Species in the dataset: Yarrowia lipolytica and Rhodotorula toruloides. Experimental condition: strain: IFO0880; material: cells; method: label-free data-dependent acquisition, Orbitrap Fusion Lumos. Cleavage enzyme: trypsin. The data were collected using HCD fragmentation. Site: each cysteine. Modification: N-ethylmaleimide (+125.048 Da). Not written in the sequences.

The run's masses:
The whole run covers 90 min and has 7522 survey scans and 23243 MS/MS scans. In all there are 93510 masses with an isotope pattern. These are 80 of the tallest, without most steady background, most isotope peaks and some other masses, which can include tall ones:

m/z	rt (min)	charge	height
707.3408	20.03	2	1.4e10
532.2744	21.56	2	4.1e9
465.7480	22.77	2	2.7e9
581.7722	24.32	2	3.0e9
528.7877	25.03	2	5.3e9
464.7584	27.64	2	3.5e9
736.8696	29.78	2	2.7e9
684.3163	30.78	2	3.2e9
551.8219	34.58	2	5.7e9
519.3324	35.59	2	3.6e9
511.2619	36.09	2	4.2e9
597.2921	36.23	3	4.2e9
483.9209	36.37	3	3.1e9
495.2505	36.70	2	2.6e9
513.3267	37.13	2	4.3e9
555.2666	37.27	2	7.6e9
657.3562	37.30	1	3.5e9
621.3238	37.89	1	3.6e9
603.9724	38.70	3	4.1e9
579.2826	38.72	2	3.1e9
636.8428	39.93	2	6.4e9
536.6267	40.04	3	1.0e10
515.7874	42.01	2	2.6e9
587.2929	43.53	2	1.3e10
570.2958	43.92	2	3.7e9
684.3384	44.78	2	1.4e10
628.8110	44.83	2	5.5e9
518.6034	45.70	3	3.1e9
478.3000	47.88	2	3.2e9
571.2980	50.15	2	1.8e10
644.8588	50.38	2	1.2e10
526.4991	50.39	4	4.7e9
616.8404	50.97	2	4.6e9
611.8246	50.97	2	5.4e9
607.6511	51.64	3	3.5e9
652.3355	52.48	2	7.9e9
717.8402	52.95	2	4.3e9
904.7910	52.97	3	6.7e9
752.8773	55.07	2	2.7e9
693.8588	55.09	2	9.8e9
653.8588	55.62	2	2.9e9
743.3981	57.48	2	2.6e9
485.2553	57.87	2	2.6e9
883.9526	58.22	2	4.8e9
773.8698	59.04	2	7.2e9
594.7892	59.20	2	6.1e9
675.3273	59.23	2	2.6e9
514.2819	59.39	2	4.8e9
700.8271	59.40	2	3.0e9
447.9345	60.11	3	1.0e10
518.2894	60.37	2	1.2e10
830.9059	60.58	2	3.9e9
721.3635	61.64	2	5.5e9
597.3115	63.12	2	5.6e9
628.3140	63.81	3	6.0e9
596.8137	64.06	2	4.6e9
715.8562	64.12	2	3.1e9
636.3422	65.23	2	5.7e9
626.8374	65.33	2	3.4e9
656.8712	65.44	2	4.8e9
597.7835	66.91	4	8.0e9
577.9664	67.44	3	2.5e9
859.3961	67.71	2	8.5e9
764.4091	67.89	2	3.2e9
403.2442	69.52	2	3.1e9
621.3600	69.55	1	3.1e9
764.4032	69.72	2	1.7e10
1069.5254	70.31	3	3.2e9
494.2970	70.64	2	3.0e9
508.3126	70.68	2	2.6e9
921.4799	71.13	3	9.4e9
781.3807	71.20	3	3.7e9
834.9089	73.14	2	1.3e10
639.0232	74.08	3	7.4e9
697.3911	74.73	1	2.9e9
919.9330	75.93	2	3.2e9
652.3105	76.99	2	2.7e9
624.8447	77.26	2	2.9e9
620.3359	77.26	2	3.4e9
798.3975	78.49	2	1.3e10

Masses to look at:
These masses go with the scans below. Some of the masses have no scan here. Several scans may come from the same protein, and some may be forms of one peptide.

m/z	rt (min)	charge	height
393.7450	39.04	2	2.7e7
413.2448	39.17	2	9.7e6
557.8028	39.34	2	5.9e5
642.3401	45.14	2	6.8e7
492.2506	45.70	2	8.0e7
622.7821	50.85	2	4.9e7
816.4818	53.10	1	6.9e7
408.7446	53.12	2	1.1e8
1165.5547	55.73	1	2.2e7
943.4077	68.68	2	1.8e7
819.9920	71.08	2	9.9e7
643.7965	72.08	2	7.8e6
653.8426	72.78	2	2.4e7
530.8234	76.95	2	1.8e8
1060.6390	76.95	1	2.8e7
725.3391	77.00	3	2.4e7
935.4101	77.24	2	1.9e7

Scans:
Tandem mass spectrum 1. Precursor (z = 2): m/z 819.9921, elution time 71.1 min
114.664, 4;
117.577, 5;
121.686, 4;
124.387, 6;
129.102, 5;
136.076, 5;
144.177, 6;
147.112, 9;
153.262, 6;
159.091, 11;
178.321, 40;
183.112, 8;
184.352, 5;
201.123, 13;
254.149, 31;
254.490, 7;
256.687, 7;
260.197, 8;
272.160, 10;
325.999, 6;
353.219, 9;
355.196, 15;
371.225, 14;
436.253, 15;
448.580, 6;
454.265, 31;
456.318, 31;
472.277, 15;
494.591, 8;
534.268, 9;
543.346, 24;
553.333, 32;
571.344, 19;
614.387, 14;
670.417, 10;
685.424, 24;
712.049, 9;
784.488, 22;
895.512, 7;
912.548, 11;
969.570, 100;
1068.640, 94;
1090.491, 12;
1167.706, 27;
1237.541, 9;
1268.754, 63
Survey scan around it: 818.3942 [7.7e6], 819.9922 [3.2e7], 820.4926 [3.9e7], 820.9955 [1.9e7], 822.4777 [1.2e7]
Peak identities: y(1) +K at 147.112, y(2) +L at 260.197, y(4) +PV at 456.318, y(5) +S at 543.346, y(6) +A at 614.387, y(7) +A at 685.424, y(8) +V at 784.488, y(9) +Q at 912.548, y(10) +G at 969.570, y(11) +V at 1068.640, y(12) +V at 1167.706, y(13) +T at 1268.754, b(2) +VT at 201.123, b(3) +A at 272.160, b(4) +V at 371.225, b(5) +T at 472.277, b(6) +V at 571.344, b(7) +V at 670.417, y(1)-H2O at 129.102, b(2)-H2O at 183.112, b(3)-H2O at 254.149, b(4)-H2O at 353.219, b(5)-H2O at 454.265, b(6)-H2O at 553.333, int ASPV at 355.196
Proposed peptides:
* VTAVTVVGQVAASPVLK - 0.99
Protein: Armadillo-type fold (FGENESH: predicted gene_6.8, A0A0K3CFC4)

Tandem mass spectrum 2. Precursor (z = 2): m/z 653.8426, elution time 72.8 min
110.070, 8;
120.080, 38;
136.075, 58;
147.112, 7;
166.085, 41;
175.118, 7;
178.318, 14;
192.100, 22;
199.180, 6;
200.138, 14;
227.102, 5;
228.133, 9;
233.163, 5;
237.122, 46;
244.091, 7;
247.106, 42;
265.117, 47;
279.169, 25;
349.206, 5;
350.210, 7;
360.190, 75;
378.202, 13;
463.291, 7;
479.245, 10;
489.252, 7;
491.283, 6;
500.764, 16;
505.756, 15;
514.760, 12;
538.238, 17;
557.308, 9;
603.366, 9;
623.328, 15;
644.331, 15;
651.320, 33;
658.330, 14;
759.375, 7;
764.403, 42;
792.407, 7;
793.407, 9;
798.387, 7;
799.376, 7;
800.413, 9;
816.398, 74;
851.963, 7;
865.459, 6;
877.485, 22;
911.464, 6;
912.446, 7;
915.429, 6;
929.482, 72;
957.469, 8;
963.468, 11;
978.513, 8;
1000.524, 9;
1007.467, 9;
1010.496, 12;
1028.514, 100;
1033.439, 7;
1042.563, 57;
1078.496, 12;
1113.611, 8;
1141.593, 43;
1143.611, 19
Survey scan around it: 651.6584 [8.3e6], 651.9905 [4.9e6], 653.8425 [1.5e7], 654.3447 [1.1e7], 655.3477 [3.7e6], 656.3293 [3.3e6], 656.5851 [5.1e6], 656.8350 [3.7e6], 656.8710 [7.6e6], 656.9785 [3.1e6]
Peak identities: y(1) +F at 166.085, y(2) +L at 279.169, y(3) +A at 350.210, y(6) +HNG at 658.330, y(7) +T at 759.375, y(8) +G at 816.398, y(9) +L at 929.482, y(10) +I at 1042.563, y(11) +T at 1143.611, b(2) +YT at 265.117, b(3) +I at 378.202, b(4) +L at 491.283, b(9) at 957.469, b(9)^2 at 479.245, b(10) +A at 1028.514, b(10)^2 at 514.760, b(11) +L at 1141.593, y(8)-H2O at 798.387, y(8)-NH3 at 799.376, y(9)-H2O at 911.464, y(9)-NH3 at 912.446, b(2)-H2O at 247.106, b(3)-H2O at 360.190, b(10)-H2O at 1010.496, b(10)-H2O^2 at 505.756, a(2) at 237.122, a(4) at 463.291, a(10) at 1000.524, H immonium at 110.070, F immonium at 120.080, Y immonium at 136.075
Proposed peptides:
* YTILGTHNGALF - 0.99
Protein: Vacuolar assembling protein VPS41 (AAT19DRAFT_16034, A0A2T0A5I4)

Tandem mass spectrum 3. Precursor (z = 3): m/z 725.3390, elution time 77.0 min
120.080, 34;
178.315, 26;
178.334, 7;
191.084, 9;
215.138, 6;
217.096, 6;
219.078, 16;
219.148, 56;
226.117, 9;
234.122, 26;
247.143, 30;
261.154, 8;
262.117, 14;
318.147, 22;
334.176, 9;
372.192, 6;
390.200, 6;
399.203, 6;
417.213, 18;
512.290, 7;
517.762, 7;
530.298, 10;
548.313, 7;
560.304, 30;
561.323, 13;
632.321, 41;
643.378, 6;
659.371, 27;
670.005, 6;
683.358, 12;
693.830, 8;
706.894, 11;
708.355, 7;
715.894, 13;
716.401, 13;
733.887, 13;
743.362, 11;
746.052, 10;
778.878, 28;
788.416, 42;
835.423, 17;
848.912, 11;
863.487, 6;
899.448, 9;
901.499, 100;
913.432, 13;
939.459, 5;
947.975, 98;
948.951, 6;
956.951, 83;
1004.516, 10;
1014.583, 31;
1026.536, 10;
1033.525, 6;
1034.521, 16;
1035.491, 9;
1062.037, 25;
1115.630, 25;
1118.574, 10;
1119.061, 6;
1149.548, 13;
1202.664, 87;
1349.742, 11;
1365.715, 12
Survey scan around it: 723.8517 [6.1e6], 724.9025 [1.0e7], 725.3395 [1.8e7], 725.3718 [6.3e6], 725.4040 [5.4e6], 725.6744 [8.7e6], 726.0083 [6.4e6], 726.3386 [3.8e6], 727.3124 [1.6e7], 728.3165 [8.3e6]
Peak identities: y(5) at 659.371, y(6) +G at 716.401, y(7) +F at 863.487, y(8) +Y at 1026.536, y(11) +PLE at 1365.715, y(11)^2 at 683.358, y(12)^2 +T at 733.887, y(14)^2 +DD at 848.912, y(15)^2 +E at 913.432, y(16)^2 +S at 956.951, b(2) +NF at 262.117, a(2) at 234.122, F immonium at 120.080
Proposed peptides:
* NFSEDDTPLEYFGDQLRK - 0.99
Protein: DNA-directed RNA polymerase subunit beta (FGENESH: predicted gene_2.542, A0A0K3CA30)

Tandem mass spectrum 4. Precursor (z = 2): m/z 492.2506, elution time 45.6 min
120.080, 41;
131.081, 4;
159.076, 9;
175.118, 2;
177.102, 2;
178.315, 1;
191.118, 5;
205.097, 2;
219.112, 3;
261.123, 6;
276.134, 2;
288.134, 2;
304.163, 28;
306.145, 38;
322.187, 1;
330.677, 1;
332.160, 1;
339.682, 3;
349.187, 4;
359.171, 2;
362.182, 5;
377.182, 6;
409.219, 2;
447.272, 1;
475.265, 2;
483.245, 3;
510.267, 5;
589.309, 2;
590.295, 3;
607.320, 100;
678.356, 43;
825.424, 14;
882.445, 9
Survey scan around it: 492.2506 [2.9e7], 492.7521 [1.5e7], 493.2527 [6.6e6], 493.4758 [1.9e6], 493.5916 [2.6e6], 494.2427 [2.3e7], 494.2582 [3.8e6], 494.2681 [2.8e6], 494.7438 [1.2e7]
Peak identities: y(1) +R at 175.118, y(2) +F at 322.187, y(3) +S at 409.219, y(4) +T at 510.267, y(5) +P at 607.320, y(5)^2 at 304.163, y(6) +A at 678.356, y(6)^2 at 339.682, y(7) +F at 825.424, y(8) +G at 882.445, b(2) +TG at 159.076, b(3) +F at 306.145, b(4) +A at 377.182, y(5)-H2O at 589.309, y(5)-NH3 at 590.295, y(6)-H2O^2 at 330.677, b(3)-H2O at 288.134, b(4)-H2O at 359.171, a(2) at 131.081, a(4) at 349.187, precursor-H2O^2 at 483.245, int GF-CO at 177.102, int FA-CO at 191.118, int GF at 205.097, int FA at 219.112, int GFA at 276.134, F immonium at 120.080
Proposed peptides:
* TGFAPTSFR - 0.99
Protein: DNA-directed RNA polymerase subunit beta (FGENESH: predicted gene_2.542, A0A0K3CA30)

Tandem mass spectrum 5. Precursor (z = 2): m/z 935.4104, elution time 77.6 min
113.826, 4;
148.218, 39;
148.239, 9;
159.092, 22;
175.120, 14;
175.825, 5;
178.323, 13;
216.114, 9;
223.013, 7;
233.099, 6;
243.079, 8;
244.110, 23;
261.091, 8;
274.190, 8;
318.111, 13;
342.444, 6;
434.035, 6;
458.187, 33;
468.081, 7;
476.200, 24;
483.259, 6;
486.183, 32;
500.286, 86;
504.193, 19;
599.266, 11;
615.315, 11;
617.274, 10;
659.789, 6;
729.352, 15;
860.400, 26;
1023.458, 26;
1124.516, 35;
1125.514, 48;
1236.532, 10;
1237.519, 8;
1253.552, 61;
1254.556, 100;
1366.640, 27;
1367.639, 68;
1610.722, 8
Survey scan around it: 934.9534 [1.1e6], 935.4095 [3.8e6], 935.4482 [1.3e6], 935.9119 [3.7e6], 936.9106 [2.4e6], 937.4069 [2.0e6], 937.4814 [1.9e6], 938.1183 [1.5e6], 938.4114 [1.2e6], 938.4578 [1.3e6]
Peak identities: y(1) +R at 175.120, y(2) +V at 274.190, y(4) +PE at 500.286, y(5) +D at 615.315, y(6) +N at 729.352, y(7) +M at 860.400, y(8) +Y at 1023.458, y(9) +T at 1124.516, y(10) +E at 1253.552, y(11) +I at 1366.640, b(2) +EM at 261.091, b(3) +G at 318.111, b(4) +W at 504.193, b(5) +I at 617.274, y(4)-NH3 at 483.259, y(10)-NH3 at 1236.532, b(2)-H2O at 243.079, b(4)-H2O at 486.183, b(5)-H2O at 599.266, b(10)-H2O at 1237.519, a(2) at 233.099, a(4) at 476.200, int GW-CO at 216.114, int GW at 244.110, W immonium at 159.092, y(9) 13C at 1125.514
Proposed peptides:
* EMGWIETYMNDPEVR - 0.99
Protein: Carboxypeptidase (AAT19DRAFT_15894, A0A2T0A546)

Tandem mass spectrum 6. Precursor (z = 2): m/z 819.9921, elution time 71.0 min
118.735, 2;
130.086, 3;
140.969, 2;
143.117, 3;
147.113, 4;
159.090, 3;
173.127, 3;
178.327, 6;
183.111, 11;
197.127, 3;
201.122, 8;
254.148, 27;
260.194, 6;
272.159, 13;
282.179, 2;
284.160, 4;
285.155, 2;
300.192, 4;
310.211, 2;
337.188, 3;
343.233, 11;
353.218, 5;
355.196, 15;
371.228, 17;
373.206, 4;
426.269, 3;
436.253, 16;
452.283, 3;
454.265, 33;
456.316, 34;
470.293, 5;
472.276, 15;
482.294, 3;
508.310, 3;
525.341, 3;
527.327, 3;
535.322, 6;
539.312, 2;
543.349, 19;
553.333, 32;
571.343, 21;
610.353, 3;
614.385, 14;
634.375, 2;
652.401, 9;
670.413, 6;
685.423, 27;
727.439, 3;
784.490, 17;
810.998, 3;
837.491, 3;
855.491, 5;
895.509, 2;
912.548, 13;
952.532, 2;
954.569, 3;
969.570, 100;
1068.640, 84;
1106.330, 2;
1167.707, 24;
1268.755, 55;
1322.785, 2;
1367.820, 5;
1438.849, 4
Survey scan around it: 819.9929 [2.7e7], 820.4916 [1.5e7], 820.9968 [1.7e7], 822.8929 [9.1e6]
The same precursor as scan 1 and at about the same time. The peaks in common include scan 1's y(6), y(7), y(8), y(9), y(10), y(11), y(12) and y(13).
Peak identities: y(1) +K at 147.113, y(2) +L at 260.194, y(4) +PV at 456.316, y(5) +S at 543.349, y(6) +A at 614.385, y(7) +A at 685.423, y(8) +V at 784.490, y(9) +Q at 912.548, y(10) +G at 969.570, y(11) +V at 1068.640, y(12) +V at 1167.707, y(13) +T at 1268.755, y(14) +V at 1367.820, y(15) +A at 1438.849, b(2) +VT at 201.122, b(3) +A at 272.159, b(4) +V at 371.228, b(5) +T at 472.276, b(6) +V at 571.343, b(7) +V at 670.413, b(8) +G at 727.439, b(9) +Q at 855.491, y(1)-NH3 at 130.086, y(5)-H2O at 525.341, b(2)-H2O at 183.111, b(3)-H2O at 254.148, b(4)-H2O at 353.218, b(5)-H2O at 454.265, b(6)-H2O at 553.333, b(7)-H2O at 652.401, a(2) at 173.127, a(4) at 343.233, int PV at 197.127, int VTV-H2O at 282.179, int SPV at 284.160, int VGQ at 285.155, int VTV at 300.192, int PVL at 310.211, int ASPV at 355.196, int TAVT at 373.206
Proposed peptides:
* VTAVTVVGQVAASPVLK - 0.99
Protein: Armadillo-type fold (FGENESH: predicted gene_6.8, A0A0K3CFC4)

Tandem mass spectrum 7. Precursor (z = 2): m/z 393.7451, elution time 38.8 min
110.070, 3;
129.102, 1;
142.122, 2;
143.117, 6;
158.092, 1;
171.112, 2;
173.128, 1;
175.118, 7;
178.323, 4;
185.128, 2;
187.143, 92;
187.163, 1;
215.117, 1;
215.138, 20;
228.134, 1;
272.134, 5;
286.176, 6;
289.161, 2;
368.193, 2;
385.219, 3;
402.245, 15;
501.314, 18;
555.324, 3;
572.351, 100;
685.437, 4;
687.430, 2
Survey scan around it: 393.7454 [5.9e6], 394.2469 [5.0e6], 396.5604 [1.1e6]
Peak identities: y(1) +R at 175.118, y(2) +N at 289.161, y(3) +L at 402.245, y(4) +V at 501.314, y(5) +A at 572.351, y(6) +L at 685.437, b(2) +TL at 215.138, b(3) +A at 286.176, y(1)-NH3 at 158.092, y(2)-NH3 at 272.134, y(3)-NH3 at 385.219, y(5)-NH3 at 555.324, a(2) at 187.143, int AV-CO at 143.117, int AV at 171.112, int LA at 185.128, int LN at 228.134
Proposed peptides:
* TLAVLNR - 0.99
Protein: Armadillo-type fold (FGENESH: predicted gene_6.8, A0A0K3CFC4)

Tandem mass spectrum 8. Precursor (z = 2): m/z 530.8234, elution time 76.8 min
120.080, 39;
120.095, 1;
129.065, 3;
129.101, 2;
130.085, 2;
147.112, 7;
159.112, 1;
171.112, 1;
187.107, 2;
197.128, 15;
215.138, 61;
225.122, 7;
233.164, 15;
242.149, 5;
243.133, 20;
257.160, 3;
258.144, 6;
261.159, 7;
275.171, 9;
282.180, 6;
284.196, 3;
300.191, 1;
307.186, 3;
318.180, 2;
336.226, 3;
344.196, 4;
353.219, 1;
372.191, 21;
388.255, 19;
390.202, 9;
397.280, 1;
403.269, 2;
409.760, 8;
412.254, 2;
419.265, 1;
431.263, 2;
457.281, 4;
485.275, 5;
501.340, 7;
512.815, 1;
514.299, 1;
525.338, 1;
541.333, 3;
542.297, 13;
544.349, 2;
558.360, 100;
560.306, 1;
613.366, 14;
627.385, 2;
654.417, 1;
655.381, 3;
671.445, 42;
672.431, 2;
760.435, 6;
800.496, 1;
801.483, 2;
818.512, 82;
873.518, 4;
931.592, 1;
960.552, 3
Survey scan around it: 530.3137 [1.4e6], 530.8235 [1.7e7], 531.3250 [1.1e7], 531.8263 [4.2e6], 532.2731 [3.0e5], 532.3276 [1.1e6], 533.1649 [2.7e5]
Peak identities: y(1) +K at 147.112, y(2) +Q at 275.171, y(3) +L at 388.255, y(4) +I at 501.340, y(5) +G at 558.360, y(6) +L at 671.445, y(6)^2 at 336.226, y(7) +F at 818.512, y(7)^2 at 409.760, y(8) +I at 931.592, b(2) +EI at 243.133, b(3) +F at 390.202, b(5) +LG at 560.306, y(1)-H2O at 129.101, y(1)-NH3 at 130.085, y(2)-H2O at 257.160, y(2)-NH3 at 258.144, y(5)-NH3 at 541.333, y(6)-NH3 at 654.417, y(7)-NH3 at 801.483, b(2)-H2O at 225.122, b(3)-H2O at 372.191, b(4)-H2O at 485.275, b(5)-H2O at 542.297, b(6)-H2O at 655.381, a(2) at 215.138, int LG at 171.112, int IF-CO at 233.164, int LQ at 242.149, int IF at 261.159, int LGI at 284.196, int FLG at 318.180, int LGIL at 397.280, int GILQ at 412.254, int IFLG at 431.263, F immonium at 120.080
Proposed peptides:
* EIFLGILQK - 0.99
Protein: DNA-directed RNA polymerase subunit beta (FGENESH: predicted gene_2.542, A0A0K3CA30)

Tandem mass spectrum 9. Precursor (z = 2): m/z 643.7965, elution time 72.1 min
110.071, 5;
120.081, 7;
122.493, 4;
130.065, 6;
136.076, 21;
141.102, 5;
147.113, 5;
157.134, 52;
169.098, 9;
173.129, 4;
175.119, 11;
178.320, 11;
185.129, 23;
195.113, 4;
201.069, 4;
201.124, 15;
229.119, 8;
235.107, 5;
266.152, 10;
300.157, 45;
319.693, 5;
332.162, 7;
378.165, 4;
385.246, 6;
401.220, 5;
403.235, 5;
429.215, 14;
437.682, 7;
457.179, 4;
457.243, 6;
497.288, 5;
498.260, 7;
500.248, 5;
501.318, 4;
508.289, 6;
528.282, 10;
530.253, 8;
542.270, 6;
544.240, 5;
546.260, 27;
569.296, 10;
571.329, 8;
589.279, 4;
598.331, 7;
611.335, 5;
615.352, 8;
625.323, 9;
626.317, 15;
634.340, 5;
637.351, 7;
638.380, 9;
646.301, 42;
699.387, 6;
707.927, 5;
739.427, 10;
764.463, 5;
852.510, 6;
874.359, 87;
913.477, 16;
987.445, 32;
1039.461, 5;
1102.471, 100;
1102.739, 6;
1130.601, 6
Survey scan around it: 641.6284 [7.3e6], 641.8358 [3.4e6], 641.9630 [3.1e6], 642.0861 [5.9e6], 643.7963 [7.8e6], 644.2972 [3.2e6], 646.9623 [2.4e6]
Peak identities: y(1) +R at 175.119, y(4) +CVS at 589.279, y(5) +G at 646.301, y(6) +C at 874.359, y(6)^2 at 437.682, y(7) +L at 987.445, y(8) +D at 1102.471, b(2) +AL at 185.129, b(3) +D at 300.157, a(2) at 157.134, int LD-CO at 201.124, int LD at 229.119, int DLC at 457.179
Proposed peptides:
* ALDLCGCVSR - 0.99
Protein: Uncharacterized protein (FGENESH: predicted gene_16.8, A0A0K3CUZ3)

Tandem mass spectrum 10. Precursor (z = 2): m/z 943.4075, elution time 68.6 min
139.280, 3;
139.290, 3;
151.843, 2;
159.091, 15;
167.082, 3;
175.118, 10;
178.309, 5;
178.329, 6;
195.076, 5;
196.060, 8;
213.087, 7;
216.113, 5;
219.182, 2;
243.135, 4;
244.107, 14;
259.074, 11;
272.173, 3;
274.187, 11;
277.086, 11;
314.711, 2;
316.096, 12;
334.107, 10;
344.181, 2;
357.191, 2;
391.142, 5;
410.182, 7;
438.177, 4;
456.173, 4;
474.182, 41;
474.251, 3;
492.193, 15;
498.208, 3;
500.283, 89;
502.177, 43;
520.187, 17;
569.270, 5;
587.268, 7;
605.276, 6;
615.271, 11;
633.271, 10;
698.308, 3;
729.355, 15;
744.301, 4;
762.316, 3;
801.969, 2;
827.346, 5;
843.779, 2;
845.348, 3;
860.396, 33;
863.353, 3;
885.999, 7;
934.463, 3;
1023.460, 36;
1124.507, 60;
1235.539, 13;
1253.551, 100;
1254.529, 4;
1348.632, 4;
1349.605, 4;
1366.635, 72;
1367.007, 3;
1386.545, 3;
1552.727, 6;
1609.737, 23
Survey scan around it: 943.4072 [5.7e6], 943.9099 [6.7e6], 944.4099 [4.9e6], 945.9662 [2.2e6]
Compared with scan 5, the neutral mass is about 15.99 Da heavier. Recurring here: scan 5's y(2), y(4), y(6), y(7), y(8), y(9), y(10) and y(11). Moved by the same mass: scan 5's b(2) to 277.086, b(3) to 334.107, b(4) to 520.187, b(5) to 633.271.
Peak identities: y(1) +R at 175.118, y(2) +V at 274.187, y(4) +PE at 500.283, y(6) +ND at 729.355, y(7) +M at 860.396, y(8) +Y at 1023.460, y(9) +T at 1124.507, y(10) +E at 1253.551, y(11) +I at 1366.635, y(12) +W at 1552.727, y(13) +G at 1609.737, b(2) +EM[Oxidation] at 277.086, b(3) +G at 334.107, b(4) +W at 520.187, b(5) +I at 633.271, b(6) +E at 762.316, b(11) at 1386.545, y(10)-H2O at 1235.539, y(11)-H2O at 1348.632, y(11)-NH3 at 1349.605, b(2)-CH4SO at 213.087, b(2)-H2O at 259.074, b(3)-H2O at 316.096, b(4)-H2O at 502.177, b(5)-CH4SO at 569.270, b(6)-H2O at 744.301, b(7)-H2O at 845.348, a(4) at 492.193, a(5) at 605.276, int GW-CO at 216.113, int IE at 243.135, int GW at 244.107, int IET at 344.181, int GWI at 357.191, int M[Oxidation]GW at 391.142, int NDPE at 456.173, W immonium at 159.091
Proposed peptides:
* EM[Oxidation]GWIETYMNDPEVR - 0.99
Protein: Carboxypeptidase (AAT19DRAFT_15894, A0A2T0A546)

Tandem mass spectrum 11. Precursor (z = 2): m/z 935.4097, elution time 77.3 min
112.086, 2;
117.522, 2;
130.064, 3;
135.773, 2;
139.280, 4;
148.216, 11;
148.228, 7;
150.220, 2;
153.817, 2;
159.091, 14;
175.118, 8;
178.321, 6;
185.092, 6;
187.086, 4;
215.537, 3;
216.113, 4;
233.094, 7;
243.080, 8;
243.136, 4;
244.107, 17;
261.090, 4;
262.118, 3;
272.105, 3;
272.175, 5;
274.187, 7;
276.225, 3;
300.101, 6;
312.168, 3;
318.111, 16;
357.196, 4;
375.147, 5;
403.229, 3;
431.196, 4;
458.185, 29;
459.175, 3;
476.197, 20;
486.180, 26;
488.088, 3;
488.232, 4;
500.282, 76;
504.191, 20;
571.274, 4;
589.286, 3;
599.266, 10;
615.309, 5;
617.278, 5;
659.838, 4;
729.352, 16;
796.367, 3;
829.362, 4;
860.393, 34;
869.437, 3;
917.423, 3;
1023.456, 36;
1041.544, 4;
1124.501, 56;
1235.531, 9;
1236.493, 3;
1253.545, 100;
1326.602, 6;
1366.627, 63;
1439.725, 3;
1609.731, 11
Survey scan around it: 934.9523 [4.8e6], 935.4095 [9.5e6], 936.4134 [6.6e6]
Same precursor as scan 5 and at about the same time. The peaks in common include that scan's y(4), y(5), y(6), y(7), y(8), y(9), y(10) and y(11).
Peak identities: y(1) +R at 175.118, y(2) +V at 274.187, y(3) +E at 403.229, y(4) +P at 500.282, y(5) +D at 615.309, y(6) +N at 729.352, y(7) +M at 860.393, y(8) +Y at 1023.456, y(9) +T at 1124.501, y(10) +E at 1253.545, y(11) +I at 1366.627, y(13) +GW at 1609.731, b(2) +EM at 261.090, b(3) +G at 318.111, b(4) +W at 504.191, b(5) +I at 617.278, y(10)-H2O at 1235.531, y(13)-H2O^2 at 796.367, b(2)-H2O at 243.080, b(3)-H2O at 300.101, b(4)-H2O at 486.180, b(5)-H2O at 599.266, b(7)-H2O at 829.362, a(2) at 233.094, a(4) at 476.197, int GW-CO at 216.113, int IE at 243.136, int GW at 244.107, int MGW at 375.147, int MGWI at 488.232, R-NH3 immonium at 112.086, W immonium at 159.091
Proposed peptides:
* EMGWIETYMNDPEVR - 0.99
Protein: Carboxypeptidase (AAT19DRAFT_15894, A0A2T0A546)

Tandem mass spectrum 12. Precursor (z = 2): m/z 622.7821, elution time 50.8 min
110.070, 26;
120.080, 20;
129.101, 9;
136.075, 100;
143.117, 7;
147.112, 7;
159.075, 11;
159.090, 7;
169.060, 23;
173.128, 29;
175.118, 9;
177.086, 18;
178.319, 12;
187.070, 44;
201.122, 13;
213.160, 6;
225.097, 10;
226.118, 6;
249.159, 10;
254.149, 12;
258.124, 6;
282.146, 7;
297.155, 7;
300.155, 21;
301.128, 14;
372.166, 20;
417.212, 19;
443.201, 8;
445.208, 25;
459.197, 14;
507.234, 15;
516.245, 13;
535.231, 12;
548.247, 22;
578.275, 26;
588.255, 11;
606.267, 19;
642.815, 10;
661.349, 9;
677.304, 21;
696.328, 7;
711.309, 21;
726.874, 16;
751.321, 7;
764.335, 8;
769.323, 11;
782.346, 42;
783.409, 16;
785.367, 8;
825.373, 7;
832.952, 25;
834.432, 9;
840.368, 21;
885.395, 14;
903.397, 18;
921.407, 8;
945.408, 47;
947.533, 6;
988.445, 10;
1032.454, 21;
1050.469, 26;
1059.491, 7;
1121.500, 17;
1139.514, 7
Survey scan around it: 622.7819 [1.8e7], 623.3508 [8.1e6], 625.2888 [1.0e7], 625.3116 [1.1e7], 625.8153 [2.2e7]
Peak identities: y(2) +AS at 177.086, y(5) +HSF at 548.247, y(6) +Y at 711.309, y(7) +A at 782.346, y(8) +Y at 945.408, b(2) +EG at 187.070, b(3) +L at 300.155, b(8) at 921.407, b(10) +FA at 1139.514, y(7)-H2O at 764.335, b(2)-H2O at 169.060, b(3)-H2O at 282.146, b(4)-H2O at 445.208, b(5)-H2O at 516.245, b(8)-H2O at 903.397, b(9)-H2O at 1050.469, b(10)-H2O at 1121.500, a(2) at 159.075, int HS at 225.097, int YH at 301.128, int AYH at 372.166, int HSFA at 443.201, int AYHS at 459.197, int YAYH at 535.231, H immonium at 110.070, F immonium at 120.080, Y immonium at 136.075
Proposed peptides:
* EGLYAYHSFAS - 0.99
Protein: Uncharacterized protein (FGENESH: predicted gene_16.8, A0A0K3CUZ3)

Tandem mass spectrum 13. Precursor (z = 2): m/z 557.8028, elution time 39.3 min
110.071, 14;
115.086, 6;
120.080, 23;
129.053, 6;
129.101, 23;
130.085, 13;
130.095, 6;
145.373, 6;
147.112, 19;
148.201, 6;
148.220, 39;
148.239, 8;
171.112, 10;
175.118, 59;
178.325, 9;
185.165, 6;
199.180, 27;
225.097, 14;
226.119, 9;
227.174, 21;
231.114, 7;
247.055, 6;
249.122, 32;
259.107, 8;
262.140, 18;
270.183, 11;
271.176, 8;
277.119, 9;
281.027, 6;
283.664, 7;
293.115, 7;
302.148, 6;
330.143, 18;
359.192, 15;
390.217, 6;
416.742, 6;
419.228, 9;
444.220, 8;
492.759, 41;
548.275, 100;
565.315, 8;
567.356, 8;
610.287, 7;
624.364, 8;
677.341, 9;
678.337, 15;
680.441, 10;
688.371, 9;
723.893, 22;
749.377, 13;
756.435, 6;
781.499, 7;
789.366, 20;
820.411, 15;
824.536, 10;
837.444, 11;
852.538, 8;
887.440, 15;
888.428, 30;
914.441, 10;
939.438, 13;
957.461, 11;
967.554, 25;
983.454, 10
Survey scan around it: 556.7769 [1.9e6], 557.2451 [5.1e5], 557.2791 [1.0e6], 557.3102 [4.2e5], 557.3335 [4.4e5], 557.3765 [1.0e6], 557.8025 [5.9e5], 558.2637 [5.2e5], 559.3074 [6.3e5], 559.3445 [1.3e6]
Peak identities: none made
Proposed peptides: no peptide assigned

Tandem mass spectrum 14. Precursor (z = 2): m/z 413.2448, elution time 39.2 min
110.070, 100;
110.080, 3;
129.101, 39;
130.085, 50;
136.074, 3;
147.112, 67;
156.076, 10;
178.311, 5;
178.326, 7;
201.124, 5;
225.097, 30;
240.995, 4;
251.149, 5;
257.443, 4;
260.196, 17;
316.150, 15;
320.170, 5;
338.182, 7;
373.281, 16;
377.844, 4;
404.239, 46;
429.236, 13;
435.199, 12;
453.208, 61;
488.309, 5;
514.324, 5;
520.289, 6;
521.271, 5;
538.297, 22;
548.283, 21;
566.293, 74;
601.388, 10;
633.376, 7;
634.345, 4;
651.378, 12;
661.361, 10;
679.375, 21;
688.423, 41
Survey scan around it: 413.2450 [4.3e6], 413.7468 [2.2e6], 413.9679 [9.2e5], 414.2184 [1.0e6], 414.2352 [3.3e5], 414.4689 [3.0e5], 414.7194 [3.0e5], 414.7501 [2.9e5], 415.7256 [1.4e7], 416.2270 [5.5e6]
Peak identities: none made
Proposed peptides: no reliable match

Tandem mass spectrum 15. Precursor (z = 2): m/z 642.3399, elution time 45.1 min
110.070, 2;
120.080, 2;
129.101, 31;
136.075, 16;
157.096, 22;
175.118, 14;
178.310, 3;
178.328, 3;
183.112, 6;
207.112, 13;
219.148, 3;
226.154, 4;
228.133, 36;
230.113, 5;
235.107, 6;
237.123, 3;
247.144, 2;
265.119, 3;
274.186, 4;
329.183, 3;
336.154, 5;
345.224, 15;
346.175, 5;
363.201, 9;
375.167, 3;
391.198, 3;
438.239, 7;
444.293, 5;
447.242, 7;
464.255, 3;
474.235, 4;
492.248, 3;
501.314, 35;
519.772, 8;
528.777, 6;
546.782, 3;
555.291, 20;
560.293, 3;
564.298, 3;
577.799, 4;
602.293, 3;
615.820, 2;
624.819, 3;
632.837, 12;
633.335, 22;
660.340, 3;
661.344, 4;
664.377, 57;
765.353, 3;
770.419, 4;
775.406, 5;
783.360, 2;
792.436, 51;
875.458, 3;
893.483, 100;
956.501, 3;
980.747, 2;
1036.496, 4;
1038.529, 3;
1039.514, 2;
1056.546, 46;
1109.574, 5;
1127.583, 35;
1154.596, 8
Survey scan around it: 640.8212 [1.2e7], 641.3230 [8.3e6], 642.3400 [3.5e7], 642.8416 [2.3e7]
Peak identities: y(1) +R at 175.118, y(2) +V at 274.186, y(3) +A at 345.224, y(4) +V at 444.293, y(5) +G at 501.314, y(6) +Y at 664.377, y(7) +Q at 792.436, y(8) +T at 893.483, y(8)^2 at 447.242, y(9) +Y at 1056.546, y(9)^2 at 528.777, y(10) +A at 1127.583, y(10)^2 at 564.298, b(2) +GV at 157.096, b(3) +A at 228.133, b(4) +Y at 391.198, b(5) +T at 492.248, b(7) +QY at 783.360, y(7)-NH3 at 775.406, y(8)-H2O^2 at 438.239, y(9)-H2O at 1038.529, y(9)-NH3 at 1039.514, y(9)-H2O^2 at 519.772, y(10)-H2O^2 at 555.291, b(5)-H2O at 474.235, b(6)-H2O at 602.293, b(7)-H2O at 765.353, a(2) at 129.101, a(4) at 363.201, precursor-H2O^2 at 633.335, int AY-CO at 207.112, int TQ at 230.113, int AY at 235.107, int YT-CO at 237.123, int YT at 265.119, int AYT at 336.154, Y immonium at 136.075
Proposed peptides:
* GVAYTQYGVAVR - 0.99
Protein: DNA-directed RNA polymerase subunit beta (FGENESH: predicted gene_2.542, A0A0K3CA30)

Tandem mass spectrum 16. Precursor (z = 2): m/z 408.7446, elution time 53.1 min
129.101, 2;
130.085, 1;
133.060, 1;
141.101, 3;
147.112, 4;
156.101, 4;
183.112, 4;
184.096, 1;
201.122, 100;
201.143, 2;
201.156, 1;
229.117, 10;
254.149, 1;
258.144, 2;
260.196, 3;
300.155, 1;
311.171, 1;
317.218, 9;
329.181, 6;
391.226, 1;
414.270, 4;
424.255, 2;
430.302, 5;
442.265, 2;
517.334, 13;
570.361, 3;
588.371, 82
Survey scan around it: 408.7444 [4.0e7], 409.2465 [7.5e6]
Peak identities: y(1) +K at 147.112, y(2) +L at 260.196, y(3) +G at 317.218, y(4) +L at 430.302, y(5) +S at 517.334, y(6) +A at 588.371, b(2) +DI at 229.117, b(3) +A at 300.155, y(1)-H2O at 129.101, y(1)-NH3 at 130.085, y(6)-H2O at 570.361, a(2) at 201.122, int SLG at 258.144, int ASLG at 329.181
Proposed peptides:
* DIASLGLK - 0.95
Protein: Armadillo-type fold (FGENESH: predicted gene_6.8, A0A0K3CFC4)

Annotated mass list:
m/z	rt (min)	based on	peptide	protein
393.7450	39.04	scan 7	TLAVLNR	Armadillo-type fold (A0A0K3CFC4)
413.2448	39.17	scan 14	unlabelled	-
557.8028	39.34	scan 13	unlabelled	-
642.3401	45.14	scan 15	GVAYTQYGVAVR	DNA-directed RNA polymerase subunit beta (A0A0K3CA30)
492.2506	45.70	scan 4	TGFAPTSFR	DNA-directed RNA polymerase subunit beta (A0A0K3CA30)
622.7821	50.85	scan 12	EGLYAYHSFAS	Uncharacterized protein (A0A0K3CUZ3)
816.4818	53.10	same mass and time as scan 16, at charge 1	DIASLGLK	Armadillo-type fold (A0A0K3CFC4)
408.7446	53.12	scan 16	DIASLGLK	Armadillo-type fold (A0A0K3CFC4)
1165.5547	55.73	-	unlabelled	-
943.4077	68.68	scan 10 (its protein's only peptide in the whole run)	EM[Oxidation]GWIETYMNDPEVR	Carboxypeptidase (A0A2T0A546) (rests on one peptide)
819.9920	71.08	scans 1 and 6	VTAVTVVGQVAASPVLK	Armadillo-type fold (A0A0K3CFC4)
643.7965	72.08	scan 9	ALDLCGCVSR	Uncharacterized protein (A0A0K3CUZ3)
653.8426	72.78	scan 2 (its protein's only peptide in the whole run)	YTILGTHNGALF	Vacuolar assembling protein VPS41 (A0A2T0A5I4) (rests on one peptide)
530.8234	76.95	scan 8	EIFLGILQK	DNA-directed RNA polymerase subunit beta (A0A0K3CA30)
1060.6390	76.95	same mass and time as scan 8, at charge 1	EIFLGILQK	DNA-directed RNA polymerase subunit beta (A0A0K3CA30)
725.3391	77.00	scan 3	NFSEDDTPLEYFGDQLRK	DNA-directed RNA polymerase subunit beta (A0A0K3CA30)
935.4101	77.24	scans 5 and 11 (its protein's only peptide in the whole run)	EMGWIETYMNDPEVR	Carboxypeptidase (A0A2T0A546) (rests on one peptide)

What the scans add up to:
- Scans 1, 6, 7 and 16: 3 peptides of Armadillo-type fold (FGENESH: predicted gene_6.8, A0A0K3CFC4). These scans cover residues 104-111, 672-688 and 1242-1248 of its 1290 residues.
- Scans 3, 4, 8 and 15: 4 peptides of DNA-directed RNA polymerase subunit beta (FGENESH: predicted gene_2.542, A0A0K3CA30). These scans cover residues 27-35, 244-255, 305-313 and 1002-1019 of its 1235 residues.
- Scans 9 and 12: 2 peptides of Uncharacterized protein (FGENESH: predicted gene_16.8, A0A0K3CUZ3). These scans cover residues 671-680 and 1110-1120 of its 1120 residues.